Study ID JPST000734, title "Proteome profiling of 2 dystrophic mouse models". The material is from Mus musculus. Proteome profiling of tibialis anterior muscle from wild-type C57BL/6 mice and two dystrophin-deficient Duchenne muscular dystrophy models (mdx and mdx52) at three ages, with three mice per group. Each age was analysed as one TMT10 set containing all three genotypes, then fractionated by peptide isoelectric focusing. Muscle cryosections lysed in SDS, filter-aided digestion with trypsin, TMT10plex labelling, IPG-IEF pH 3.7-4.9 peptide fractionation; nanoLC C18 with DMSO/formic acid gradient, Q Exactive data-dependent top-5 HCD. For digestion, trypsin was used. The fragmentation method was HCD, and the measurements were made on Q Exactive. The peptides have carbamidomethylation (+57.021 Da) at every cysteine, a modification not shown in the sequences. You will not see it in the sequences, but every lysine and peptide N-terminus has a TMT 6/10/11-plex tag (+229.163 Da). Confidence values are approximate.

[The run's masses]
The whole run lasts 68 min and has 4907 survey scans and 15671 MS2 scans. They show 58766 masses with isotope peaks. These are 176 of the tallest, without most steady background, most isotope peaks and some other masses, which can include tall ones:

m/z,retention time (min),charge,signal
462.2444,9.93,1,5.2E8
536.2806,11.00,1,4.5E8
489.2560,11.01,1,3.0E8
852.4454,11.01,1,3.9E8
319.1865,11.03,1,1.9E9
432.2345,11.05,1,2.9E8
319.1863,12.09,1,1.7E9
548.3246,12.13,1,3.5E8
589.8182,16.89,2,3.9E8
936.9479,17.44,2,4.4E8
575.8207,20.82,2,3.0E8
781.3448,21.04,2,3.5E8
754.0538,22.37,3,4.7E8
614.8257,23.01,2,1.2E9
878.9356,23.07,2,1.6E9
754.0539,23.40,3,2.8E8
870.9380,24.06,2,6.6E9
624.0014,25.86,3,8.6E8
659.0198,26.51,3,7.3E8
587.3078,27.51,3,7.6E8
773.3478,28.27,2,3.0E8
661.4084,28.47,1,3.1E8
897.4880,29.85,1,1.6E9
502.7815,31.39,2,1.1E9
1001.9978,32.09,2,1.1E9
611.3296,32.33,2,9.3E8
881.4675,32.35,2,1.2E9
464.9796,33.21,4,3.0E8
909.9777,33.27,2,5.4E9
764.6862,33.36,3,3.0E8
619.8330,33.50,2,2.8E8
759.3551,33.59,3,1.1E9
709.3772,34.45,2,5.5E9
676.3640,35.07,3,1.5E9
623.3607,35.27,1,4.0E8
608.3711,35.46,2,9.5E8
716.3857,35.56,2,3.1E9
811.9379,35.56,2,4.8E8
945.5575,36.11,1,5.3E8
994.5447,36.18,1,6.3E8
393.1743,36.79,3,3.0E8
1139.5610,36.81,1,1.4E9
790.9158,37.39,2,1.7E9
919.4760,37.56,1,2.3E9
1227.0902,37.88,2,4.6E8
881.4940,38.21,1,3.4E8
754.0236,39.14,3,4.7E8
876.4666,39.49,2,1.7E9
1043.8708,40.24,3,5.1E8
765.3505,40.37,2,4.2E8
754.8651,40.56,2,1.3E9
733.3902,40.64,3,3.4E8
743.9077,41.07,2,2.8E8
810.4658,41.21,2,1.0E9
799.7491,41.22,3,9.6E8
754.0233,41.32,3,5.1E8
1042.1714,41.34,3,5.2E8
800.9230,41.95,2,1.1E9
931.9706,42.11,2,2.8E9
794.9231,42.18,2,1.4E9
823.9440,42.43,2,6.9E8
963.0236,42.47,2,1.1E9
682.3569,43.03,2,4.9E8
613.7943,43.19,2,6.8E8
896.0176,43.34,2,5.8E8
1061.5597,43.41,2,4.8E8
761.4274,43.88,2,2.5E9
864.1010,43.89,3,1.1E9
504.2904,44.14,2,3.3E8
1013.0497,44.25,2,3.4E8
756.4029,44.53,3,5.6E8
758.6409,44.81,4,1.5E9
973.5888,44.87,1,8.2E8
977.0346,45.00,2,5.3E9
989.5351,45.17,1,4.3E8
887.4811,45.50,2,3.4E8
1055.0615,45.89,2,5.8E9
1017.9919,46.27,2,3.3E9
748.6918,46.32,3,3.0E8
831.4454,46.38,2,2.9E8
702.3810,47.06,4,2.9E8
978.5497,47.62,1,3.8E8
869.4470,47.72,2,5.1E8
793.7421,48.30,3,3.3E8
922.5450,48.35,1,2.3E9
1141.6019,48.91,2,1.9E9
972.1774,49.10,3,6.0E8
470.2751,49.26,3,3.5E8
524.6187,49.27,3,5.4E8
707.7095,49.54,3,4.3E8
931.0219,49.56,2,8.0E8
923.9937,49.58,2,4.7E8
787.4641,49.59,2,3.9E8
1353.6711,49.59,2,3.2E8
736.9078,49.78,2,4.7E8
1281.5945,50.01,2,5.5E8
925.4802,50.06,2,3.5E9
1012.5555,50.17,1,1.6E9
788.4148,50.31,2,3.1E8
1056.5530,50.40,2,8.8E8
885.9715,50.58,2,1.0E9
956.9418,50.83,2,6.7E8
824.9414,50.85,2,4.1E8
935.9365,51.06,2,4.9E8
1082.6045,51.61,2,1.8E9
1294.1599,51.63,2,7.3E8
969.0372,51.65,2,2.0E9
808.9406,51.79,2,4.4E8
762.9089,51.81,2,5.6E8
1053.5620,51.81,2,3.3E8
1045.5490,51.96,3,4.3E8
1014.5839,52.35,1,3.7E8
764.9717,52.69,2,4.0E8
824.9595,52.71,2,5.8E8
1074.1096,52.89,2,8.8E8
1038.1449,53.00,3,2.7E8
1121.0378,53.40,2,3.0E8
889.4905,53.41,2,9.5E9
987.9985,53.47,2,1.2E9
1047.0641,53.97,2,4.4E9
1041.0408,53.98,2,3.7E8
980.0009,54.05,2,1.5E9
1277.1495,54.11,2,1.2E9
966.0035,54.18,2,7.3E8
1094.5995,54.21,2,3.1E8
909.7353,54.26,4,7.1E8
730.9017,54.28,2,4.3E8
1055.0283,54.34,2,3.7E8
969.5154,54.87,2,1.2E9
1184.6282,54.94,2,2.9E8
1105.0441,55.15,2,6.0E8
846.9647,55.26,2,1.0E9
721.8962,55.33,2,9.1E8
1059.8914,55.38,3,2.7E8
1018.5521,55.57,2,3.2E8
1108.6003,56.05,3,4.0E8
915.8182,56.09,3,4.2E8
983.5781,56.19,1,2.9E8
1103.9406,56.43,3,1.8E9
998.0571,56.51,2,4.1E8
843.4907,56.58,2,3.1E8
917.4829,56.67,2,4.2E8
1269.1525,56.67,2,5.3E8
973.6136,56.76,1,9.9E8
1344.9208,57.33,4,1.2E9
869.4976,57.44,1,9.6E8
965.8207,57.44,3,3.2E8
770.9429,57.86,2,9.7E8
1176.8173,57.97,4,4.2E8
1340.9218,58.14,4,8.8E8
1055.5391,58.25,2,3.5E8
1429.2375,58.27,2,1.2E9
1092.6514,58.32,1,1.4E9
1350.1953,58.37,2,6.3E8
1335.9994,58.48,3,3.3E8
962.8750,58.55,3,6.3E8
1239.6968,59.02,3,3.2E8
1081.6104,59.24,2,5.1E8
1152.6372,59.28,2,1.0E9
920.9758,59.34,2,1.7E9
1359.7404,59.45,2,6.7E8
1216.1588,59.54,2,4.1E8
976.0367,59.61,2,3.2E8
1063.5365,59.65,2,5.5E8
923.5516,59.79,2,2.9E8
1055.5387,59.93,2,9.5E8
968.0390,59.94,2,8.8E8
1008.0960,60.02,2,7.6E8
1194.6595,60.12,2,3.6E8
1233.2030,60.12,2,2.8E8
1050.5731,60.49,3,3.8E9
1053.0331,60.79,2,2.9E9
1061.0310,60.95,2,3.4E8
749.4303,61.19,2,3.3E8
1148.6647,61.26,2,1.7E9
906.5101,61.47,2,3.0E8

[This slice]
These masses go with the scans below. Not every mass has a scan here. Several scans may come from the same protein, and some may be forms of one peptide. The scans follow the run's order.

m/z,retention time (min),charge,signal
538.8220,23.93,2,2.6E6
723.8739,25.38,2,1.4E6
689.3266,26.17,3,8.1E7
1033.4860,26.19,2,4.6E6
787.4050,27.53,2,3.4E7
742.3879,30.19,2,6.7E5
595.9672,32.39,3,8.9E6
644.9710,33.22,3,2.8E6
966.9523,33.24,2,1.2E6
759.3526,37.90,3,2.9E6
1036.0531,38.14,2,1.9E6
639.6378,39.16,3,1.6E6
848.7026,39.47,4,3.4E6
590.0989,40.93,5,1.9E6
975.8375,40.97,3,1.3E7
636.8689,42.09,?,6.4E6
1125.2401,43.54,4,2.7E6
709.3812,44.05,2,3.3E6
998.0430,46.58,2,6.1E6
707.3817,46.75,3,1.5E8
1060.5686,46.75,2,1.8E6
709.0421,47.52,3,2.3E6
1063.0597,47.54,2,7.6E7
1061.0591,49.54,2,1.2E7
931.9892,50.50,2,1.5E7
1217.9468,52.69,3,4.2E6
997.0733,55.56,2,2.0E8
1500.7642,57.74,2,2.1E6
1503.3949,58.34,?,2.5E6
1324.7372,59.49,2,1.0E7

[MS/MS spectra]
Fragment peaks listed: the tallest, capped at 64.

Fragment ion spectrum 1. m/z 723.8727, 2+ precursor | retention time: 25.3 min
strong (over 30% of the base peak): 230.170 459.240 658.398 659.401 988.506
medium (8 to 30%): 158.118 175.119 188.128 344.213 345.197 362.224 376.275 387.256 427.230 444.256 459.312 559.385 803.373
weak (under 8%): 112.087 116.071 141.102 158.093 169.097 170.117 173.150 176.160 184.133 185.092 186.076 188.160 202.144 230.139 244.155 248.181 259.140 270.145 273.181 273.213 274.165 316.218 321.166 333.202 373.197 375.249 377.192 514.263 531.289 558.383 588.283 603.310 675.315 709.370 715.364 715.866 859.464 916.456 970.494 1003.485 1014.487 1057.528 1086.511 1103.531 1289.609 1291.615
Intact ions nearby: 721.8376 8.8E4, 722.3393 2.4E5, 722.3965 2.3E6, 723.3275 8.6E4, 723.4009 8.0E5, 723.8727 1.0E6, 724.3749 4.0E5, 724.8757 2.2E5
First choice: NDESQLSPATR (confidence 99%)
Source protein: Plectin (Plec, Q9QXS1)
Annotation:
m/z 175.12: y1
m/z 444.26: y4
m/z 531.29: y5
m/z 859.46: y8
m/z 988.51: y9
m/z 1103.53: y10
m/z 344.21: b1
m/z 459.24: b2
m/z 588.28: b3
m/z 675.32: b4
m/z 803.37: b5
m/z 916.46: b6
m/z 1003.49: b7
m/z 158.09: y1-NH3
m/z 259.14: y2-NH3
m/z 427.23: y4-NH3
m/z 514.26: y5-NH3
m/z 970.49: y9-H2O
m/z 1086.51: y10-NH3
m/z 316.22: a1
m/z 715.36: precursor-NH3^2
m/z 270.15: int. PAT
m/z 112.09: immonium R-NH3
m/z 230.17: intact tag
m/z 715.87: precursor-NH3^2+i

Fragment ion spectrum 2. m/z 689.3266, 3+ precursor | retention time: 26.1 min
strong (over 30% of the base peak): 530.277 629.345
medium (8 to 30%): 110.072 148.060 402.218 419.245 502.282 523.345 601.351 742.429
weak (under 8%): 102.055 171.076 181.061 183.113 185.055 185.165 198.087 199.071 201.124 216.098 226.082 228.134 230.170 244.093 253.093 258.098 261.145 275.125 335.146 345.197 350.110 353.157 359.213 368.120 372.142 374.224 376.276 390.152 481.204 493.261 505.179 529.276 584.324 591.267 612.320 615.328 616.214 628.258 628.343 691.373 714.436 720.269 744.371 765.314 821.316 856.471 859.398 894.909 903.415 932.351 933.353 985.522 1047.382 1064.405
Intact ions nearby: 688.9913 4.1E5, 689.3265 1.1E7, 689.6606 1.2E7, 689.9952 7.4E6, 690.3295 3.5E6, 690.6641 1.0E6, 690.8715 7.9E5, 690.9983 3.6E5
First choice: DGQVINETSQHHDDLE (confidence 99%)
Source protein: Vimentin (Vim, P20152)
Annotation:
m/z 148.06: y1
m/z 261.15: y2
m/z 628.26: y5
m/z 765.31: y6
m/z 345.20: b1
m/z 402.22: b2
m/z 530.28: b3
m/z 629.35: b4
m/z 742.43: b5
m/z 856.47: b6
m/z 985.52: b7
m/z 903.42: b14^2
m/z 612.32: b4-NH3
m/z 894.91: b14-NH3^2
m/z 374.22: a2
m/z 502.28: a3
m/z 601.35: a4
m/z 714.44: a5
m/z 198.09: int. SQ-H2O
m/z 216.10: int. SQ
m/z 226.08: int. NE-H2O
m/z 228.13: int. QV
m/z 244.09: int. NE
m/z 253.09: int. HD
m/z 275.13: int. HH
m/z 335.15: int. SQH-H2O
m/z 353.16: int. SQH
m/z 368.12: int. HDD
m/z 390.15: int. HHD
m/z 481.20: int. HDDL
m/z 505.18: int. HHDD
m/z 102.06: immonium E
m/z 110.07: immonium H
m/z 230.17: intact tag

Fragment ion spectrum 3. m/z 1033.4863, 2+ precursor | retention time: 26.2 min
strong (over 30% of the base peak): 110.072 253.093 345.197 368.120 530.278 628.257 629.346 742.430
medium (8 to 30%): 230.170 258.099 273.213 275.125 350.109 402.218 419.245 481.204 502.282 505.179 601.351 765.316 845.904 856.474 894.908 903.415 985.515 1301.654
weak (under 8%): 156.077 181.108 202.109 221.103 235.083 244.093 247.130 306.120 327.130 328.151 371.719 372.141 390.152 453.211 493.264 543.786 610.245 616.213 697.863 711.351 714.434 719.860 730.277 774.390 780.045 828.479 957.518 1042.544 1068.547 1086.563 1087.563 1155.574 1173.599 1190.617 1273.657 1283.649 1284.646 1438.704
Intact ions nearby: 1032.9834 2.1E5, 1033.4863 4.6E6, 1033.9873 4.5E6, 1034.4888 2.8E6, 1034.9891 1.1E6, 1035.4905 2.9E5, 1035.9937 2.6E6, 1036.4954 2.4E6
Same neutral mass as scan 2, at another charge and at about the same time. The peaks in common include that scan's b3, b4, b5, b6, b7, b14^2, y5 and y6.
First choice: DGQVINETSQHHDDLE (confidence 99%)
Source protein: Vimentin (Vim, P20152)
Annotation:
m/z 628.26: y5
m/z 765.32: y6
m/z 345.20: b1
m/z 402.22: b2
m/z 530.28: b3
m/z 629.35: b4
m/z 742.43: b5
m/z 856.47: b6
m/z 985.52: b7
m/z 1086.56: b8
m/z 1173.60: b9
m/z 1301.65: b10
m/z 1438.70: b11
m/z 719.86: b11^2
m/z 845.90: b13^2
m/z 903.42: b14^2
m/z 610.25: y5-H2O
m/z 1068.55: b8-H2O
m/z 1283.65: b10-H2O
m/z 711.35: b11-NH3^2
m/z 894.91: b14-NH3^2
m/z 502.28: a3
m/z 601.35: a4
m/z 714.43: a5
m/z 828.48: a6
m/z 957.52: a7
m/z 1273.66: a10
m/z 244.09: int. NE
m/z 247.13: int. HH-CO
m/z 253.09: int. HD
m/z 275.13: int. HH
m/z 368.12: int. HDD
m/z 390.15: int. HHD
m/z 481.20: int. HDDL
m/z 505.18: int. HHDD
m/z 110.07: immonium H
m/z 230.17: intact tag
m/z 1087.56: b8+i
m/z 1284.65: b10-H2O+i

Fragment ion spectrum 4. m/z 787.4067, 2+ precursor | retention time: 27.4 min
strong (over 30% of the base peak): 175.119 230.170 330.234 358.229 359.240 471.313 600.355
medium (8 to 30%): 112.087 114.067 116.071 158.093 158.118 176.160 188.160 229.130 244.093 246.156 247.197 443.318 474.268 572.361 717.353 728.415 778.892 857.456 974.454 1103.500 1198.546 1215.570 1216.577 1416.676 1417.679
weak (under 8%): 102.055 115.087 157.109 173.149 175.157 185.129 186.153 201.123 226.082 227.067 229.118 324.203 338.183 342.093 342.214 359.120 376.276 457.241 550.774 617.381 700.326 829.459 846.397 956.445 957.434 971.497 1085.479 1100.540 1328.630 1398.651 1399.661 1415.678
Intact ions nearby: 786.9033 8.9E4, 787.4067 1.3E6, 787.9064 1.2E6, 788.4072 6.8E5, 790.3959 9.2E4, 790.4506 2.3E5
First choice: QLEQENEDLAR (confidence 99%)
Source protein: Myocilin (Myoc, O70624)
Annotation:
m/z 175.12: y1
m/z 246.16: y2
m/z 359.24: y3
m/z 474.27: y4
m/z 717.35: y6
m/z 846.40: y7
m/z 974.45: y8
m/z 1103.50: y9
m/z 1216.58: y10
m/z 358.23: b1
m/z 471.31: b2
m/z 600.36: b3
m/z 728.42: b4
m/z 857.46: b5
m/z 971.50: b6
m/z 1100.54: b7
m/z 1215.57: b8
m/z 157.11: y1-H2O
m/z 158.09: y1-NH3
m/z 229.13: y2-NH3
m/z 342.21: y3-NH3
m/z 457.24: y4-NH3
m/z 700.33: y6-NH3
m/z 956.45: y8-H2O
m/z 957.43: y8-NH3
m/z 1085.48: y9-H2O
m/z 1198.55: b8-NH3
m/z 330.23: a1
m/z 443.32: a2
m/z 572.36: a3
m/z 829.46: a5
m/z 778.89: precursor-NH3^2
m/z 185.13: int. LA
m/z 201.12: int. DL-CO
m/z 226.08: int. EN-H2O
m/z 229.12: int. DL
m/z 244.09: int. EN
m/z 359.12: int. NED
m/z 102.06: immonium E
m/z 112.09: immonium R-NH3
m/z 230.17: intact tag

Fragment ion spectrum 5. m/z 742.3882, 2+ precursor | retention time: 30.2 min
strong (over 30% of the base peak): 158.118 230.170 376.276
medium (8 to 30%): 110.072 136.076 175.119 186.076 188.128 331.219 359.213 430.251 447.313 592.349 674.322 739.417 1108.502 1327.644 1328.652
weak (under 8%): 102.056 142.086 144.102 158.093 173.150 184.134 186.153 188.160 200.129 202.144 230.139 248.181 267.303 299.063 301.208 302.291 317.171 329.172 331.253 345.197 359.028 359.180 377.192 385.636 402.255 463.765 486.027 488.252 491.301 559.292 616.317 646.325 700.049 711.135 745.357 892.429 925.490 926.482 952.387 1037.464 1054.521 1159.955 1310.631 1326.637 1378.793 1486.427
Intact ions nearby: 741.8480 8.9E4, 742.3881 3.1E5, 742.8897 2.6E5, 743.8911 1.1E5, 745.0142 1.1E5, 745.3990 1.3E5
First choice: EAEGEYEAK (confidence 75%); or other (confidence 25%)
Annotation:
m/z 376.28: y1
m/z 447.31: y2
m/z 739.42: y4
m/z 925.49: y6
m/z 1054.52: y7
m/z 359.21: b1
m/z 430.25: b2
m/z 559.29: b3
m/z 616.32: b4
m/z 745.36: b5
m/z 1037.46: b7
m/z 1108.50: b8
m/z 331.22: a1
m/z 402.26: a2
m/z 102.06: immonium E
m/z 136.08: immonium Y
m/z 230.17: intact tag

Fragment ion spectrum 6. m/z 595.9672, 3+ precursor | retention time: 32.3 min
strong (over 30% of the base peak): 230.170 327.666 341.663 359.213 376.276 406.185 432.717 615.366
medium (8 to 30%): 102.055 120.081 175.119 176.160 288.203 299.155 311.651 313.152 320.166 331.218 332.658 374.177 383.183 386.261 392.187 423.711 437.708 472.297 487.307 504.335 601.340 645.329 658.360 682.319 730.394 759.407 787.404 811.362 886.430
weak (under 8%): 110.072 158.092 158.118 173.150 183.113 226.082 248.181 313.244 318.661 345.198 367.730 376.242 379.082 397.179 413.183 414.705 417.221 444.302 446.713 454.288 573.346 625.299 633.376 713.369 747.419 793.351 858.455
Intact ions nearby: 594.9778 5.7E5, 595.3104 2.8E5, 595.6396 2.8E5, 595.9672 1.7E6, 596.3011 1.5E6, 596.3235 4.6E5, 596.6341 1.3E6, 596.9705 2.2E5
First choice: ELEGEVENEQK, carrying an aluminium ion in place of three protons (+23.958 Da) at an undetermined site (confidence 90%)
Source protein: Myosin-1 (Myh1, Q5SX40) (or a close relative)
Annotation:
m/z 376.28: y1
m/z 504.34: y2
m/z 633.38: y3
m/z 747.42: y4
m/z 359.21: b1
m/z 472.30: b2
m/z 625.30: b3
m/z 682.32: b4
m/z 811.36: b5
m/z 487.31: y2-NH3
m/z 615.37: y3-H2O
m/z 730.39: y4-NH3
m/z 858.46: y5-H2O
m/z 454.29: b2-H2O
m/z 793.35: b5-H2O
m/z 331.22: a1
m/z 444.30: a2
m/z 102.06: immonium E
m/z 230.17: intact tag

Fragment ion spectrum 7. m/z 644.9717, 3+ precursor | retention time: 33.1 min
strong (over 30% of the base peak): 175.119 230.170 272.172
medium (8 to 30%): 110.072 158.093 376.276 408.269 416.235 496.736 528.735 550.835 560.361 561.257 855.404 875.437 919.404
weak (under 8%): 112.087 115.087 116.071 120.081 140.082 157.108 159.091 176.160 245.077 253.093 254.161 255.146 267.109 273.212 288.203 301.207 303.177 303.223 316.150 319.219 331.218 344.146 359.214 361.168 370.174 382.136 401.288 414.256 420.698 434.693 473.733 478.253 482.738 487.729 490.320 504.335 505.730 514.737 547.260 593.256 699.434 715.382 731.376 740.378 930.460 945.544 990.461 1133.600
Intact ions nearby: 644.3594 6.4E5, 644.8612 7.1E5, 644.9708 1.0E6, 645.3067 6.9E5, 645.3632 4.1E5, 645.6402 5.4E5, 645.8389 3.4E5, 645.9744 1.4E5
First choice: TM[Oxidation]PGGN[Deamidated]DHEIFTDPR (confidence 85%); or TMP[Oxidation]GGN[Deamidated]DHEIFTDPR (confidence 5%)
Source protein: Phosphomannomutase 2 (Pmm2, Q9Z2M7)
Annotation, assuming the first:
m/z 175.12: y1
m/z 272.17: y2
m/z 331.22: b1
m/z 478.25: b2
m/z 919.40: b7
m/z 528.74: b8^2
m/z 593.26: b9^2
m/z 157.11: y1-H2O
m/z 158.09: y1-NH3
m/z 254.16: y2-H2O
m/z 255.15: y2-NH3
m/z 370.17: y3-NH3
m/z 731.38: y6-NH3
m/z 414.26: b2-CH4SO
m/z 740.38: b6-CH4SO
m/z 855.40: b7-CH4SO
m/z 303.22: a1
m/z 253.09: int. DH
m/z 267.11: int. HE
m/z 382.14: int. DHE
m/z 110.07: immonium H
m/z 112.09: immonium R-NH3
m/z 120.08: immonium F
m/z 230.17: intact tag

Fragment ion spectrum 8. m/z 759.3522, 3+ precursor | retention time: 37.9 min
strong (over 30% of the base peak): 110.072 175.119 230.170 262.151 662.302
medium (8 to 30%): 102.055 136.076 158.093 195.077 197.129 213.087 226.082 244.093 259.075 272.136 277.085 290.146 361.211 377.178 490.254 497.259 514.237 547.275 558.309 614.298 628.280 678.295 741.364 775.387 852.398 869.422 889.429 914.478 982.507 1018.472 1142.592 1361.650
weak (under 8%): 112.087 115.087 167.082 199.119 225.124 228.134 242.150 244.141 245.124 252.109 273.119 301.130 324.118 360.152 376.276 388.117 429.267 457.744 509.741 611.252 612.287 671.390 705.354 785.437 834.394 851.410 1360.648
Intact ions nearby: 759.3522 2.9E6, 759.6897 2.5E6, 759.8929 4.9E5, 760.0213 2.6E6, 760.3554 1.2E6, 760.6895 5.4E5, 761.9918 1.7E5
First choice: MEGDLNEM[Oxidation]EIQLNHSN[Deamidated]R (confidence 99%)
Source protein: Myosin-1 (Myh1, Q5SX40) (or a close relative)
Annotation:
m/z 175.12: y1
m/z 290.15: y2
m/z 377.18: y3
m/z 514.24: y4
m/z 628.28: y5
m/z 741.36: y6
m/z 869.42: y7
m/z 982.51: y8
m/z 361.21: b1
m/z 490.25: b2
m/z 547.28: b3
m/z 662.30: b4
m/z 775.39: b5
m/z 889.43: b6
m/z 1018.47: b7
m/z 158.09: y1-NH3
m/z 272.14: y2-H2O
m/z 273.12: y2-NH3
m/z 360.15: y3-NH3
m/z 611.25: y5-NH3
m/z 851.41: y7-H2O
m/z 852.40: y7-NH3
m/z 226.08: int. NE-H2O
m/z 228.13: int. LN
m/z 242.15: int. IQ
m/z 244.09: int. NE
m/z 252.11: int. NH
m/z 259.08: int. EM[Oxidation]-H2O
m/z 277.09: int. EM[Oxidation]
m/z 102.06: immonium E
m/z 110.07: immonium H
m/z 112.09: immonium R-NH3
m/z 230.17: intact tag

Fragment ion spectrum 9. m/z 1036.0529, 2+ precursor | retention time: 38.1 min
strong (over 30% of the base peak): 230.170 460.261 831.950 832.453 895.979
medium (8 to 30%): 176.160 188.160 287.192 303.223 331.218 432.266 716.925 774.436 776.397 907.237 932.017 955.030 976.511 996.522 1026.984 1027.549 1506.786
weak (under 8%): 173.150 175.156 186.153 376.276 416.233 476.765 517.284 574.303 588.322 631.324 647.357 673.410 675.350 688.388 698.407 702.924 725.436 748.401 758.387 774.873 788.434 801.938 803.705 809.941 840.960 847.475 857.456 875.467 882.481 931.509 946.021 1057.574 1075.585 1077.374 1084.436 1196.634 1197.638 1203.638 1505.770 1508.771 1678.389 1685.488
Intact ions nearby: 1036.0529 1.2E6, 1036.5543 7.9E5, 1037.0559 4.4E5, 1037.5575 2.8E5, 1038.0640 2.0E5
First choice: TEGGTTVTVKDDQVY (confidence 99%)
Source protein: Myosin-1 (Myh1, Q5SX40)
Annotation:
m/z 996.52: y6
m/z 1196.63: y8
m/z 331.22: b1
m/z 460.26: b2
m/z 517.28: b3
m/z 574.30: b4
m/z 675.35: b5
m/z 776.40: b6
m/z 875.47: b7
m/z 976.51: b8
m/z 1075.59: b9
m/z 716.93: b10^2
m/z 774.44: b11^2
m/z 831.95: b12^2
m/z 895.98: b13^2
m/z 758.39: b6-H2O
m/z 857.46: b7-H2O
m/z 1057.57: b9-H2O
m/z 303.22: a1
m/z 432.27: a2
m/z 647.36: a5
m/z 748.40: a6
m/z 847.48: a7
m/z 588.32: int. KDD
m/z 673.41: int. TVKD
m/z 230.17: intact tag
m/z 832.45: b12^2+i
m/z 1197.64: y8+i

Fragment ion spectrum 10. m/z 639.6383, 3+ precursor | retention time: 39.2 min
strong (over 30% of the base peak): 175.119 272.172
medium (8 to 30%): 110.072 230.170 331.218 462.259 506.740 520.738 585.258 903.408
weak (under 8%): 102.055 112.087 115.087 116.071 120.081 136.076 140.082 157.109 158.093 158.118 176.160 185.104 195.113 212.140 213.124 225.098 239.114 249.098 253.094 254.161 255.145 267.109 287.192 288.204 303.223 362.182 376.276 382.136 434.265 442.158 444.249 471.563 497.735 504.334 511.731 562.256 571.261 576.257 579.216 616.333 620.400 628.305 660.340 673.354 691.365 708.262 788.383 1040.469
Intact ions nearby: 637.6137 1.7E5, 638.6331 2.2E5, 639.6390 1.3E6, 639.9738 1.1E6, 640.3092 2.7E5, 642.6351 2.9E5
Against scan 7, this peptide measures about 16.00 Da lighter. Shared peaks include scan 7's b1, y1 and y2. Moved by the same mass, divided by the ion's charge: that scan's b2 to 462.26, b7 to 903.41, b8^2 to 520.74, b9^2 to 585.26.
First choice: TMPGGN[Deamidated]DHEIFTDPR (confidence 99%)
Source protein: Phosphomannomutase 2 (Pmm2, Q9Z2M7)
Annotation:
m/z 175.12: y1
m/z 272.17: y2
m/z 331.22: b1
m/z 462.26: b2
m/z 616.33: b4
m/z 673.35: b5
m/z 788.38: b6
m/z 903.41: b7
m/z 1040.47: b8
m/z 520.74: b8^2
m/z 585.26: b9^2
m/z 157.11: y1-H2O
m/z 158.09: y1-NH3
m/z 254.16: y2-H2O
m/z 255.15: y2-NH3
m/z 444.25: b2-H2O
m/z 511.73: b8-H2O^2
m/z 576.26: b9-H2O^2
m/z 303.22: a1
m/z 434.27: a2
m/z 225.10: int. DH-CO
m/z 239.11: int. HE-CO
m/z 249.10: int. HE-H2O
m/z 253.09: int. DH
m/z 267.11: int. HE
m/z 382.14: int. DHE
m/z 442.16: int. PGGN[Deamidated]D
m/z 579.22: int. PGGN[Deamidated]DH
m/z 102.06: immonium E
m/z 110.07: immonium H
m/z 112.09: immonium R-NH3
m/z 120.08: immonium F
m/z 230.17: intact tag

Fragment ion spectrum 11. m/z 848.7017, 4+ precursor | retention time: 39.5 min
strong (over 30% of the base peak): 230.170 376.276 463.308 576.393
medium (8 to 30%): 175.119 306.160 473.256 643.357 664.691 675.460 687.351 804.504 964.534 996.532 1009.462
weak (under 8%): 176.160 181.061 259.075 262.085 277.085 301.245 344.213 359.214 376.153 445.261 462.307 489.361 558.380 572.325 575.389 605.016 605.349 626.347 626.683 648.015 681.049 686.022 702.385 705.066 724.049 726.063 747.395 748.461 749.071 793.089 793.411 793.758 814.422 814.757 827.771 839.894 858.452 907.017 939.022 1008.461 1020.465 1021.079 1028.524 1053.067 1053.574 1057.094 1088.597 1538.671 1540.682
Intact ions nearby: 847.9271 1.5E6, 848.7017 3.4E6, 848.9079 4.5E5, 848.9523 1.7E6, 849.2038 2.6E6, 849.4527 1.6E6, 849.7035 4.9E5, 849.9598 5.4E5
First choice: EKSEM[Dioxidation]KMEIDDLASNM[Oxidation]EVISK (confidence 15%); or EKSEMKM[Dioxidation]EIDDLASNM[Oxidation]EVISK (confidence 15%); or EKSEM[Dioxidation]KM[Oxidation]EIDDLASNMEVISK (confidence 5%); or other (confidence 65%)
Source protein: Myosin-1 (Myh1, Q5SX40), if the peptide is right
Annotation, assuming the first:
m/z 376.28: y1
m/z 463.31: y2
m/z 576.39: y3
m/z 675.46: y4
m/z 804.50: y5
m/z 359.21: b1
m/z 1028.52: b11^2
m/z 686.02: b11^3
m/z 747.40: b13^3
m/z 814.42: b15^3
m/z 558.38: y3-H2O
m/z 259.08: int. M[Oxidation]E-H2O
m/z 262.09: int. NM[Oxidation]
m/z 277.09: int. M[Oxidation]E
m/z 376.15: int. M[Oxidation]EV
m/z 230.17: intact tag
m/z 814.76: b15^3+i

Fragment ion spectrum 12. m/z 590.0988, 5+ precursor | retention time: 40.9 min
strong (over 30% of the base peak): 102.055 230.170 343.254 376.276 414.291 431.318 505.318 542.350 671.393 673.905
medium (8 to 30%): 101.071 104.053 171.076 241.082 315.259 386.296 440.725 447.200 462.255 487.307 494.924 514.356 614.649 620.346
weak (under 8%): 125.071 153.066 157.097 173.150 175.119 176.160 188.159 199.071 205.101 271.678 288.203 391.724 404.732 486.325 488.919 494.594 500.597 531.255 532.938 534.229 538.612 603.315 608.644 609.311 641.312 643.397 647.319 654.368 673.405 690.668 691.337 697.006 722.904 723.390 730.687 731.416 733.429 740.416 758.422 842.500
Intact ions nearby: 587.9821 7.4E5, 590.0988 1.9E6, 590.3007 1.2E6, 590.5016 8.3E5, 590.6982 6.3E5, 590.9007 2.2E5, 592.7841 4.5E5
First choice: no reliable match

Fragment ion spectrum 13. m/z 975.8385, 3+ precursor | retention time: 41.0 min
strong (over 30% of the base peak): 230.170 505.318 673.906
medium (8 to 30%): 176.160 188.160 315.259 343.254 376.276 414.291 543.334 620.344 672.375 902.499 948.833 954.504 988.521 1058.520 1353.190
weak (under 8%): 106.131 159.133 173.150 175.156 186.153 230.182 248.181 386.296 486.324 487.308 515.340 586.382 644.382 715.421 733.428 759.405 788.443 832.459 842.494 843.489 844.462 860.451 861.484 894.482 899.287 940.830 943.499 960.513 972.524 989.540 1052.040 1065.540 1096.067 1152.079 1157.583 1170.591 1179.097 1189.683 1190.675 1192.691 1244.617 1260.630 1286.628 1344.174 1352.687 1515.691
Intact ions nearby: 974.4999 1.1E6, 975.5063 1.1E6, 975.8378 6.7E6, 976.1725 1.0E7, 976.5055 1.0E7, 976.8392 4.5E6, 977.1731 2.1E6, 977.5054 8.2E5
First choice: LAQ[Deamidated]ESTM[Oxidation]DVENDKQQLDEK (confidence 99%)
Source protein: Myosin-1 (Myh1, Q5SX40)
Annotation:
m/z 376.28: y1
m/z 505.32: y2
m/z 620.34: y3
m/z 733.43: y4
m/z 861.48: y5
m/z 989.54: y6
m/z 673.91: y7^2
m/z 788.44: y9^2
m/z 902.50: y11^2
m/z 343.25: b1
m/z 414.29: b2
m/z 543.33: b3
m/z 672.38: b4
m/z 759.41: b5
m/z 860.45: b6
m/z 487.31: y2-H2O
m/z 715.42: y4-H2O
m/z 844.46: y5-NH3
m/z 972.52: y6-NH3
m/z 943.50: b7-CH4SO
m/z 1058.52: b8-CH4SO
m/z 1157.58: b9-CH4SO
m/z 1286.63: b10-CH4SO
m/z 315.26: a1
m/z 386.30: a2
m/z 515.34: a3
m/z 644.38: a4
m/z 832.46: a6
m/z 954.50: precursor-CH4SO^3
m/z 486.32: int. KQ
m/z 230.17: intact tag

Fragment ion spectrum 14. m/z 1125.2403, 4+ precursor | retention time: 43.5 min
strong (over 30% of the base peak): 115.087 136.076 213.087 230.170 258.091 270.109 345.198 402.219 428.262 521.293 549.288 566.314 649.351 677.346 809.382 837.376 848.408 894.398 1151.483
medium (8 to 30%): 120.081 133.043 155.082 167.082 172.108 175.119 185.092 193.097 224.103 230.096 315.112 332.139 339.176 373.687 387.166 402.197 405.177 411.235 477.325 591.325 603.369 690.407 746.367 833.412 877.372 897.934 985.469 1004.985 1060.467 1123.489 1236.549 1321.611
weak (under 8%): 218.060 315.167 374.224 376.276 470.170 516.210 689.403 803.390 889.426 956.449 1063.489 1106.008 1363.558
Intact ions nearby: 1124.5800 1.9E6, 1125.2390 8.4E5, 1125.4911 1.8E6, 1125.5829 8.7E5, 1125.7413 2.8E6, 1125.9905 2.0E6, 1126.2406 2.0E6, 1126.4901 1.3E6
First choice: DGFQCGPCPDGYTGN[Deamidated]GITCSDVDECKYHPCYPGVR (confidence 85%); or other (confidence 15%)
Source protein: Thrombospondin-4 (Thbs4, Q9Z1T2)
Annotation:
m/z 175.12: y1
m/z 428.26: y4
m/z 591.33: y5
m/z 848.41: y7
m/z 985.47: y8
m/z 833.41: y11^2
m/z 897.93: y12^2
m/z 1004.99: y14^2
m/z 1106.01: y16^2
m/z 1236.55: y18^2
m/z 1321.61: y20^2
m/z 345.20: b1
m/z 402.22: b2
m/z 549.29: b3
m/z 677.35: b4
m/z 837.38: b5
m/z 894.40: b6
m/z 1151.48: b8
m/z 1363.56: b10
m/z 411.24: y4-NH3
m/z 889.43: y12-NH3^2
m/z 877.37: b6-NH3
m/z 374.22: a2
m/z 521.29: a3
m/z 649.35: a4
m/z 809.38: a5
m/z 1123.49: a8
m/z 155.08: int. GP
m/z 185.09: int. PD-CO
m/z 213.09: int. PD
m/z 218.06: int. CG
m/z 230.10: int. PC-CO
m/z 258.09: int. PC
m/z 270.11: int. PDG
m/z 315.11: int. CGP
m/z 470.17: int. PCPD
m/z 120.08: immonium F
m/z 133.04: immonium C(cam)
m/z 136.08: immonium Y
m/z 230.17: intact tag

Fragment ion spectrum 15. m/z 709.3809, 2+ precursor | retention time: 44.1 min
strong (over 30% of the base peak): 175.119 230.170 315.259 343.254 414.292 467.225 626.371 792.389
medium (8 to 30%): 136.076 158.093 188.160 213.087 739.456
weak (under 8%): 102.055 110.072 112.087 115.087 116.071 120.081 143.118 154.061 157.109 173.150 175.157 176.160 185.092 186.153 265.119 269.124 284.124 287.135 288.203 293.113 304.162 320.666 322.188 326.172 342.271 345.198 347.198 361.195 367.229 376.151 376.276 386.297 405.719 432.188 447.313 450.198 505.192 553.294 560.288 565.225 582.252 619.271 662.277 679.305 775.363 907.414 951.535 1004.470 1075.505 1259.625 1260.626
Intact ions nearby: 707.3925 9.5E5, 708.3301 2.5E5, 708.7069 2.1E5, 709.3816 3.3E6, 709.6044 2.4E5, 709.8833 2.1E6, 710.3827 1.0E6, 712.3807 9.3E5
First choice: IAPDLPDYER (confidence 99%)
Source protein: DISP complex protein LRCH3 (Lrch3, Q8BVU0)
Annotation:
m/z 175.12: y1
m/z 304.16: y2
m/z 467.23: y3
m/z 582.25: y4
m/z 679.31: y5
m/z 792.39: y6
m/z 907.41: y7
m/z 1004.47: y8
m/z 1075.51: y9
m/z 343.25: b1
m/z 414.29: b2
m/z 626.37: b4
m/z 739.46: b5
m/z 951.54: b7
m/z 157.11: y1-H2O
m/z 158.09: y1-NH3
m/z 287.14: y2-NH3
m/z 450.20: y3-NH3
m/z 565.23: y4-NH3
m/z 662.28: y5-NH3
m/z 775.36: y6-NH3
m/z 315.26: a1
m/z 386.30: a2
m/z 185.09: int. PD-CO
m/z 213.09: int. PD
m/z 265.12: int. YE-CO
m/z 284.12: int. APD
m/z 293.11: int. YE
m/z 326.17: int. PDL
m/z 376.15: int. PDY
m/z 505.19: int. PDYE
m/z 102.06: immonium E
m/z 112.09: immonium R-NH3
m/z 136.08: immonium Y
m/z 230.17: intact tag

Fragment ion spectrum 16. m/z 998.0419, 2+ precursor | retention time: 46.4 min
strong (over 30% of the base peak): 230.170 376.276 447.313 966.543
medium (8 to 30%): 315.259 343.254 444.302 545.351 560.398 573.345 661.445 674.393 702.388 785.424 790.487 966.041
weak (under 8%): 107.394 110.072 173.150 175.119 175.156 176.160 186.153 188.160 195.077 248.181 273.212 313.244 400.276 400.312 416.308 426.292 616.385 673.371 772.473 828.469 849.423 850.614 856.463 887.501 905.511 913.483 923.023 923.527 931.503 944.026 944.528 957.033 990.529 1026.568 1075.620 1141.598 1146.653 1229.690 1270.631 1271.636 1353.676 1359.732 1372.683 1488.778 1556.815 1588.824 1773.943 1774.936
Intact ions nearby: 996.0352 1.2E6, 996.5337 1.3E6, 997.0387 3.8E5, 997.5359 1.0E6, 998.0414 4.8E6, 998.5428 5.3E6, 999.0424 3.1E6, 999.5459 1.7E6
First choice: LTEEM[Oxidation]AGLDETIAK (confidence 99%)
Source protein: Myosin-1 (Myh1, Q5SX40) (or a close relative)
Annotation:
m/z 376.28: y1
m/z 447.31: y2
m/z 560.40: y3
m/z 661.45: y4
m/z 790.49: y5
m/z 905.51: y6
m/z 1075.62: y8
m/z 1146.65: y9
m/z 343.25: b1
m/z 444.30: b2
m/z 573.35: b3
m/z 702.39: b4
m/z 849.42: b5
m/z 772.47: y5-H2O
m/z 887.50: y6-H2O
m/z 1229.69: y10-CH4SO
m/z 1588.82: y13-CH4SO
m/z 426.29: b2-H2O
m/z 785.42: b5-CH4SO
m/z 856.46: b6-CH4SO
m/z 913.48: b7-CH4SO
m/z 1026.57: b8-CH4SO
m/z 1141.60: b9-CH4SO
m/z 1270.63: b10-CH4SO
m/z 315.26: a1
m/z 416.31: a2
m/z 545.35: a3
m/z 674.39: a4
m/z 966.04: precursor-CH4SO^2
m/z 230.17: intact tag
m/z 966.54: precursor-CH4SO^2+i
m/z 1271.64: b10-CH4SO+i

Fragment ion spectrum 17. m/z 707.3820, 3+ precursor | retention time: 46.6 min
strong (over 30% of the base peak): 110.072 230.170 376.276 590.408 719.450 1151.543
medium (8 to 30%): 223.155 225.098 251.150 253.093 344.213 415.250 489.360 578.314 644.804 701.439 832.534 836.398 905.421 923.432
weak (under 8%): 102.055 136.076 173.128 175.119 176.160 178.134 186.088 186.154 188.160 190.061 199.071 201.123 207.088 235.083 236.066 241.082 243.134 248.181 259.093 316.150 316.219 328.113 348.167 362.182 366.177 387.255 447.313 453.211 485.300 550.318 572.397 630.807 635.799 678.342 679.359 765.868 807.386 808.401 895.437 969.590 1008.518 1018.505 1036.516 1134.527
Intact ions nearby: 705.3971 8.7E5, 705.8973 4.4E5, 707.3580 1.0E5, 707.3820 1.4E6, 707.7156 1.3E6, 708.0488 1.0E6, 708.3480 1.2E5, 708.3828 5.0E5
First choice: NAYEESLDHLETLK (confidence 99%)
Source protein: Myosin-1 (Myh1, Q5SX40)
Annotation:
m/z 376.28: y1
m/z 489.36: y2
m/z 590.41: y3
m/z 719.45: y4
m/z 832.53: y5
m/z 969.59: y6
m/z 485.30: y6^2
m/z 344.21: b1
m/z 415.25: b2
m/z 578.31: b3
m/z 836.40: b5
m/z 923.43: b6
m/z 1036.52: b7
m/z 1151.54: b8
m/z 644.80: b9^2
m/z 765.87: b11^2
m/z 572.40: y3-H2O
m/z 701.44: y4-H2O
m/z 905.42: b6-H2O
m/z 1018.51: b7-H2O
m/z 635.80: b9-H2O^2
m/z 807.39: b12-H2O^2
m/z 316.22: a1
m/z 387.26: a2
m/z 550.32: a3
m/z 808.40: a5
m/z 895.44: a6
m/z 1008.52: a7
m/z 173.13: int. SL-CO
m/z 201.12: int. SL
m/z 223.16: int. HL-CO
m/z 225.10: int. DH-CO
m/z 241.08: int. EE-H2O
m/z 243.13: int. LE
m/z 251.15: int. HL
m/z 253.09: int. DH
m/z 259.09: int. EE
m/z 316.15: int. SLD
m/z 366.18: int. LDH
m/z 453.21: int. SLDH
m/z 102.06: immonium E
m/z 110.07: immonium H
m/z 136.08: immonium Y
m/z 230.17: intact tag

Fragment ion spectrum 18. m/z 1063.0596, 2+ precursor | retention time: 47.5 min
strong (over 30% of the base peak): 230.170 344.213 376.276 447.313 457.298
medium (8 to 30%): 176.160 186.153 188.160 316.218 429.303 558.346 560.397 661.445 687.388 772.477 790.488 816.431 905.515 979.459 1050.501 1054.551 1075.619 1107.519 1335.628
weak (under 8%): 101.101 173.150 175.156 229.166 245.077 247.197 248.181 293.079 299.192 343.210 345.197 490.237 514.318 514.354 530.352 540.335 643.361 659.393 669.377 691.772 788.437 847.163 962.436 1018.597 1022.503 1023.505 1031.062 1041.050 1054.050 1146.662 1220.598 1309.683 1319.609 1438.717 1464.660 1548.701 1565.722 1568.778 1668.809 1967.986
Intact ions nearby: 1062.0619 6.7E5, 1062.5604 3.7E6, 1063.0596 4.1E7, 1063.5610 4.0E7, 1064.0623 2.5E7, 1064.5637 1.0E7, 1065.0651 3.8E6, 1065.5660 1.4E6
Against scan 16, this peptide measures about 130.04 Da heavier. Recurring here: scan 16's y1, y2, y3, y4, y5, y6, y8 and y9. Shifted by that mass: that scan's b5 to 979.46 (b6 here).
First choice: NLTEEM[Dioxidation]AGLDETIAK (confidence 90%)
Source protein: Myosin-1 (Myh1, Q5SX40) (or a close relative)
Annotation:
m/z 376.28: y1
m/z 447.31: y2
m/z 560.40: y3
m/z 661.45: y4
m/z 790.49: y5
m/z 905.52: y6
m/z 1018.60: y7
m/z 1075.62: y8
m/z 1146.66: y9
m/z 1309.68: y10
m/z 1668.81: y13
m/z 344.21: b1
m/z 457.30: b2
m/z 558.35: b3
m/z 687.39: b4
m/z 816.43: b5
m/z 979.46: b6
m/z 1050.50: b7
m/z 1107.52: b8
m/z 1220.60: b9
m/z 1335.63: b10
m/z 1565.72: b12
m/z 772.48: y5-H2O
m/z 540.34: b3-H2O
m/z 669.38: b4-H2O
m/z 962.44: b6-NH3
m/z 1548.70: b12-NH3
m/z 316.22: a1
m/z 429.30: a2
m/z 530.35: a3
m/z 659.39: a4
m/z 788.44: a5
m/z 1022.50: a7
m/z 1054.05: precursor-H2O^2
m/z 1054.55: precursor-NH3^2
m/z 245.08: int. DE
m/z 293.08: int. EM[Dioxidation]
m/z 230.17: intact tag
m/z 1023.51: a7+i

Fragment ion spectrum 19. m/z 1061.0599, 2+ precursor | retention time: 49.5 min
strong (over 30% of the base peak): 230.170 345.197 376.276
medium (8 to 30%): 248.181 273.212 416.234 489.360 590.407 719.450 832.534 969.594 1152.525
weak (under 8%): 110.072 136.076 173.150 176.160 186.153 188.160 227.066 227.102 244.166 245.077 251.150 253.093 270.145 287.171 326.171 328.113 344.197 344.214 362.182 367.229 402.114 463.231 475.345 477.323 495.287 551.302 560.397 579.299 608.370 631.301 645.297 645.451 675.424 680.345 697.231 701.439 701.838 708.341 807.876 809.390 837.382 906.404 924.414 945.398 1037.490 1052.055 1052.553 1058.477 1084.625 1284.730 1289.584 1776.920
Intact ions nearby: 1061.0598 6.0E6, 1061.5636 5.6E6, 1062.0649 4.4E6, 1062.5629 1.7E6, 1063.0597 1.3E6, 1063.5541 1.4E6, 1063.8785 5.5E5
Against scan 17, the neutral mass is about 0.98 Da heavier. Recurring here: that scan's y1, y2, y3, y4, y5 and y6. Shifted by that mass: that scan's b1 to 345.20, b2 to 416.23, b3 to 579.30, b5 to 837.38, b6 to 924.41.
First choice: N[Deamidated]AYEESLDHLETLK (confidence 99%)
Source protein: Myosin-1 (Myh1, Q5SX40)
Annotation:
m/z 376.28: y1
m/z 489.36: y2
m/z 590.41: y3
m/z 719.45: y4
m/z 832.53: y5
m/z 969.59: y6
m/z 1084.63: y7
m/z 1284.73: y9
m/z 1776.92: y13
m/z 345.20: b1
m/z 416.23: b2
m/z 579.30: b3
m/z 708.34: b4
m/z 837.38: b5
m/z 924.41: b6
m/z 1037.49: b7
m/z 1152.53: b8
m/z 1289.58: b9
m/z 645.30: b9^2
m/z 701.84: b10^2
m/z 701.44: y4-H2O
m/z 906.40: b6-H2O
m/z 807.88: b12-H2O^2
m/z 551.30: a3
m/z 680.35: a4
m/z 809.39: a5
m/z 1052.06: precursor-H2O^2
m/z 1052.55: precursor-NH3^2
m/z 251.15: int. HL
m/z 253.09: int. DH
m/z 110.07: immonium H
m/z 136.08: immonium Y
m/z 230.17: intact tag

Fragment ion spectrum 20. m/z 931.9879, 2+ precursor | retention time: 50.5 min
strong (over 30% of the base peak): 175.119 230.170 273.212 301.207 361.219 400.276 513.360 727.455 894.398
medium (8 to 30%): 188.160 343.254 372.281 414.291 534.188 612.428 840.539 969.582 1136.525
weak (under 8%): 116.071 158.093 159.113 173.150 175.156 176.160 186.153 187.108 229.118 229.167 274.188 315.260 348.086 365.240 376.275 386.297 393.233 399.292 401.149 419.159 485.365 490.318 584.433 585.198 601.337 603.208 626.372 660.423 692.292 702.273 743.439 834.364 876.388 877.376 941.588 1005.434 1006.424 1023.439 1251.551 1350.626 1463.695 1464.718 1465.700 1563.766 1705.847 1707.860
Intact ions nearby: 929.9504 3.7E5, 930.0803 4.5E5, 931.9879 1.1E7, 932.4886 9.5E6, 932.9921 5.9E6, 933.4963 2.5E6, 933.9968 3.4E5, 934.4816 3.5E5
First choice: AVLVDLEPGTM[Dioxidation]DSVR (confidence 85%); or other (confidence 15%)
Source protein: Tubulin beta-4B chain (Tubb4b, P68372) (or a close relative)
Annotation:
m/z 175.12: y1
m/z 274.19: y2
m/z 361.22: y3
m/z 894.40: y8
m/z 1023.44: y9
m/z 1136.53: y10
m/z 1251.55: y11
m/z 1350.63: y12
m/z 1463.70: y13
m/z 301.21: b1
m/z 400.28: b2
m/z 513.36: b3
m/z 612.43: b4
m/z 727.46: b5
m/z 840.54: b6
m/z 969.58: b7
m/z 158.09: y1-NH3
m/z 876.39: y8-H2O
m/z 877.38: y8-NH3
m/z 1005.43: y9-H2O
m/z 273.21: a1
m/z 372.28: a2
m/z 485.37: a3
m/z 584.43: a4
m/z 941.59: a7
m/z 159.11: int. SV-CO
m/z 187.11: int. SV
m/z 229.12: int. DL
m/z 419.16: int. PGTM[Dioxidation]
m/z 534.19: int. PGTM[Dioxidation]D
m/z 230.17: intact tag

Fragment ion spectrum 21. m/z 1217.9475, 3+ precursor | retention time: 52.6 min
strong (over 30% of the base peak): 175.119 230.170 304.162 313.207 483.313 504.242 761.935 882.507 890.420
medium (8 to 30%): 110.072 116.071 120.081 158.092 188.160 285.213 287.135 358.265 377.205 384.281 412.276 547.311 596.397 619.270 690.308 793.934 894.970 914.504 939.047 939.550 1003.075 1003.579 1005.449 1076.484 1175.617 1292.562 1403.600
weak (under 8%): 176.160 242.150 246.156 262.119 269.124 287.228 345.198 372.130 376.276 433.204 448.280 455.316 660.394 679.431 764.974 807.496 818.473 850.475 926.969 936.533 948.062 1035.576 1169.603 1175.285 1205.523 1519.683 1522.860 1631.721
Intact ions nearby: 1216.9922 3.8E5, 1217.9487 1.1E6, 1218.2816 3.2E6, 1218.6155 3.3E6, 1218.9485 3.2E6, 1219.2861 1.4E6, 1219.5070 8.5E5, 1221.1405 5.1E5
First choice: M[Oxidation]VALM[Oxidation]QEKNDLQLQVQSEADSLADAEER (confidence 99%)
Source protein: Myosin-1 (Myh1, Q5SX40)
Annotation:
m/z 175.12: y1
m/z 304.16: y2
m/z 433.20: y3
m/z 504.24: y4
m/z 619.27: y5
m/z 690.31: y6
m/z 890.42: y8
m/z 1005.45: y9
m/z 1076.48: y10
m/z 1205.52: y11
m/z 1292.56: y12
m/z 1519.68: y14
m/z 377.21: b1
m/z 547.31: b3
m/z 660.39: b4
m/z 158.09: y1-NH3
m/z 287.14: y2-NH3
m/z 1403.60: y13-NH3
m/z 412.28: b2-CH4SO
m/z 483.31: b3-CH4SO
m/z 596.40: b4-CH4SO
m/z 448.28: a2
m/z 230.17: intact tag

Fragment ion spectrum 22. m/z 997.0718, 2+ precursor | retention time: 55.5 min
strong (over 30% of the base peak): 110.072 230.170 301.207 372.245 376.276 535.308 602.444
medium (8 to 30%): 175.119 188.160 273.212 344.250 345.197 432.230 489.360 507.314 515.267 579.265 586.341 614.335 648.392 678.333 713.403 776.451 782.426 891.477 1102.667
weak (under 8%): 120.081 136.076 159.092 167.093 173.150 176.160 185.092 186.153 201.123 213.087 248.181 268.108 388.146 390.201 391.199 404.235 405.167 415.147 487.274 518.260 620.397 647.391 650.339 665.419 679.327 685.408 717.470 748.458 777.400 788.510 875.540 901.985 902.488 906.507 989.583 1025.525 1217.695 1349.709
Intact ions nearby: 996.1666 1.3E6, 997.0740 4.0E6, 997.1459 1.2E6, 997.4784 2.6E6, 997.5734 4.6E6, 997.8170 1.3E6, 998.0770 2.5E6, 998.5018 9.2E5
First choice: AAYLQN[Deamidated]LNSADLLK (confidence 99%)
Source protein: Myosin-1 (Myh1, Q5SX40)
Annotation:
m/z 376.28: y1
m/z 489.36: y2
m/z 602.44: y3
m/z 717.47: y4
m/z 788.51: y5
m/z 875.54: y6
m/z 989.58: y7
m/z 1102.67: y8
m/z 1217.70: y9
m/z 301.21: b1
m/z 372.25: b2
m/z 535.31: b3
m/z 648.39: b4
m/z 776.45: b5
m/z 891.48: b6
m/z 273.21: a1
m/z 344.25: a2
m/z 507.31: a3
m/z 620.40: a4
m/z 748.46: a5
m/z 388.15: int. NSAD
m/z 136.08: immonium Y
m/z 230.17: intact tag

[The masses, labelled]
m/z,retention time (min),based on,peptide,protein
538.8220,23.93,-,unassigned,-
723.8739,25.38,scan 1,NDESQLSPATR,Plec
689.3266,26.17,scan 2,DGQVINETSQHHDDLE,Vim
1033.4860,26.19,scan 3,DGQVINETSQHHDDLE,Vim
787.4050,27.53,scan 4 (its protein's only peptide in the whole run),QLEQENEDLAR,Myoc (rests on one peptide)
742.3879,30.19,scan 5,EAEGEYEAK (uncertain),-
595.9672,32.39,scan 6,ELEGEVENEQK + an aluminium ion in place of three protons (+23.958 Da) (site open),Myh1 (or a close relative)
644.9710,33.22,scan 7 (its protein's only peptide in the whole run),TM[Oxidation]PGGN[Deamidated]DHEIFTDPR (site uncertain),Pmm2 (rests on one peptide)
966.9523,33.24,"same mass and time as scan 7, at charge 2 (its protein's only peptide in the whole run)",TM[Oxidation]PGGN[Deamidated]DHEIFTDPR (site uncertain),Pmm2 (rests on one peptide)
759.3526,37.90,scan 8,MEGDLNEM[Oxidation]EIQLNHSN[Deamidated]R,Myh1 (or a close relative)
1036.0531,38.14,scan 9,TEGGTTVTVKDDQVY,Myh1
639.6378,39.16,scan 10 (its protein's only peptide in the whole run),TMPGGN[Deamidated]DHEIFTDPR,Pmm2 (rests on one peptide)
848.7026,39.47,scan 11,EKSEM[Dioxidation]KMEIDDLASNM[Oxidation]EVISK (only a guess),"Myh1, if the peptide is right"
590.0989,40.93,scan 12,unassigned,-
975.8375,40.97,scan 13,LAQ[Deamidated]ESTM[Oxidation]DVENDKQQLDEK,Myh1
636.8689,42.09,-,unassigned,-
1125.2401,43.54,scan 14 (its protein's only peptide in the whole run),DGFQCGPCPDGYTGN[Deamidated]GITCSDVDECKYHPCYPGVR,Thbs4 (rests on one peptide)
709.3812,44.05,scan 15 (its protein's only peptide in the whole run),IAPDLPDYER,Lrch3 (rests on one peptide)
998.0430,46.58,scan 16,LTEEM[Oxidation]AGLDETIAK,Myh1 (or a close relative)
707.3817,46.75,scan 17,NAYEESLDHLETLK,Myh1
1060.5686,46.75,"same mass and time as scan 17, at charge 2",NAYEESLDHLETLK,Myh1
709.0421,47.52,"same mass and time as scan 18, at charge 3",NLTEEM[Dioxidation]AGLDETIAK,Myh1 (or a close relative)
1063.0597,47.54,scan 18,NLTEEM[Dioxidation]AGLDETIAK,Myh1 (or a close relative)
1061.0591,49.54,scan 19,N[Deamidated]AYEESLDHLETLK,Myh1
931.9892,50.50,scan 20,AVLVDLEPGTM[Dioxidation]DSVR,Tubb4b (or a close relative)
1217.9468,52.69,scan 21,M[Oxidation]VALM[Oxidation]QEKNDLQLQVQSEADSLADAEER,Myh1
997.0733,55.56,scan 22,AAYLQN[Deamidated]LNSADLLK,Myh1
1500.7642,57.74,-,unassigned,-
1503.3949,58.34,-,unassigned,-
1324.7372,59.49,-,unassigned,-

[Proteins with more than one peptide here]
- Scans 6, 8, 9, 13, 16, 17, 18, 19, 21 and 22: 9 peptides of Myosin-1 (Myh1, Q5SX40). These scans cover residues 64-78, 387-400, 884-911, 984-998, 1068-1086, 1493-1506, 1625-1641 and 1828-1838 of its 1942 residues. 4 of the peptides could also come from a close relative. Scan 11 may belong here too.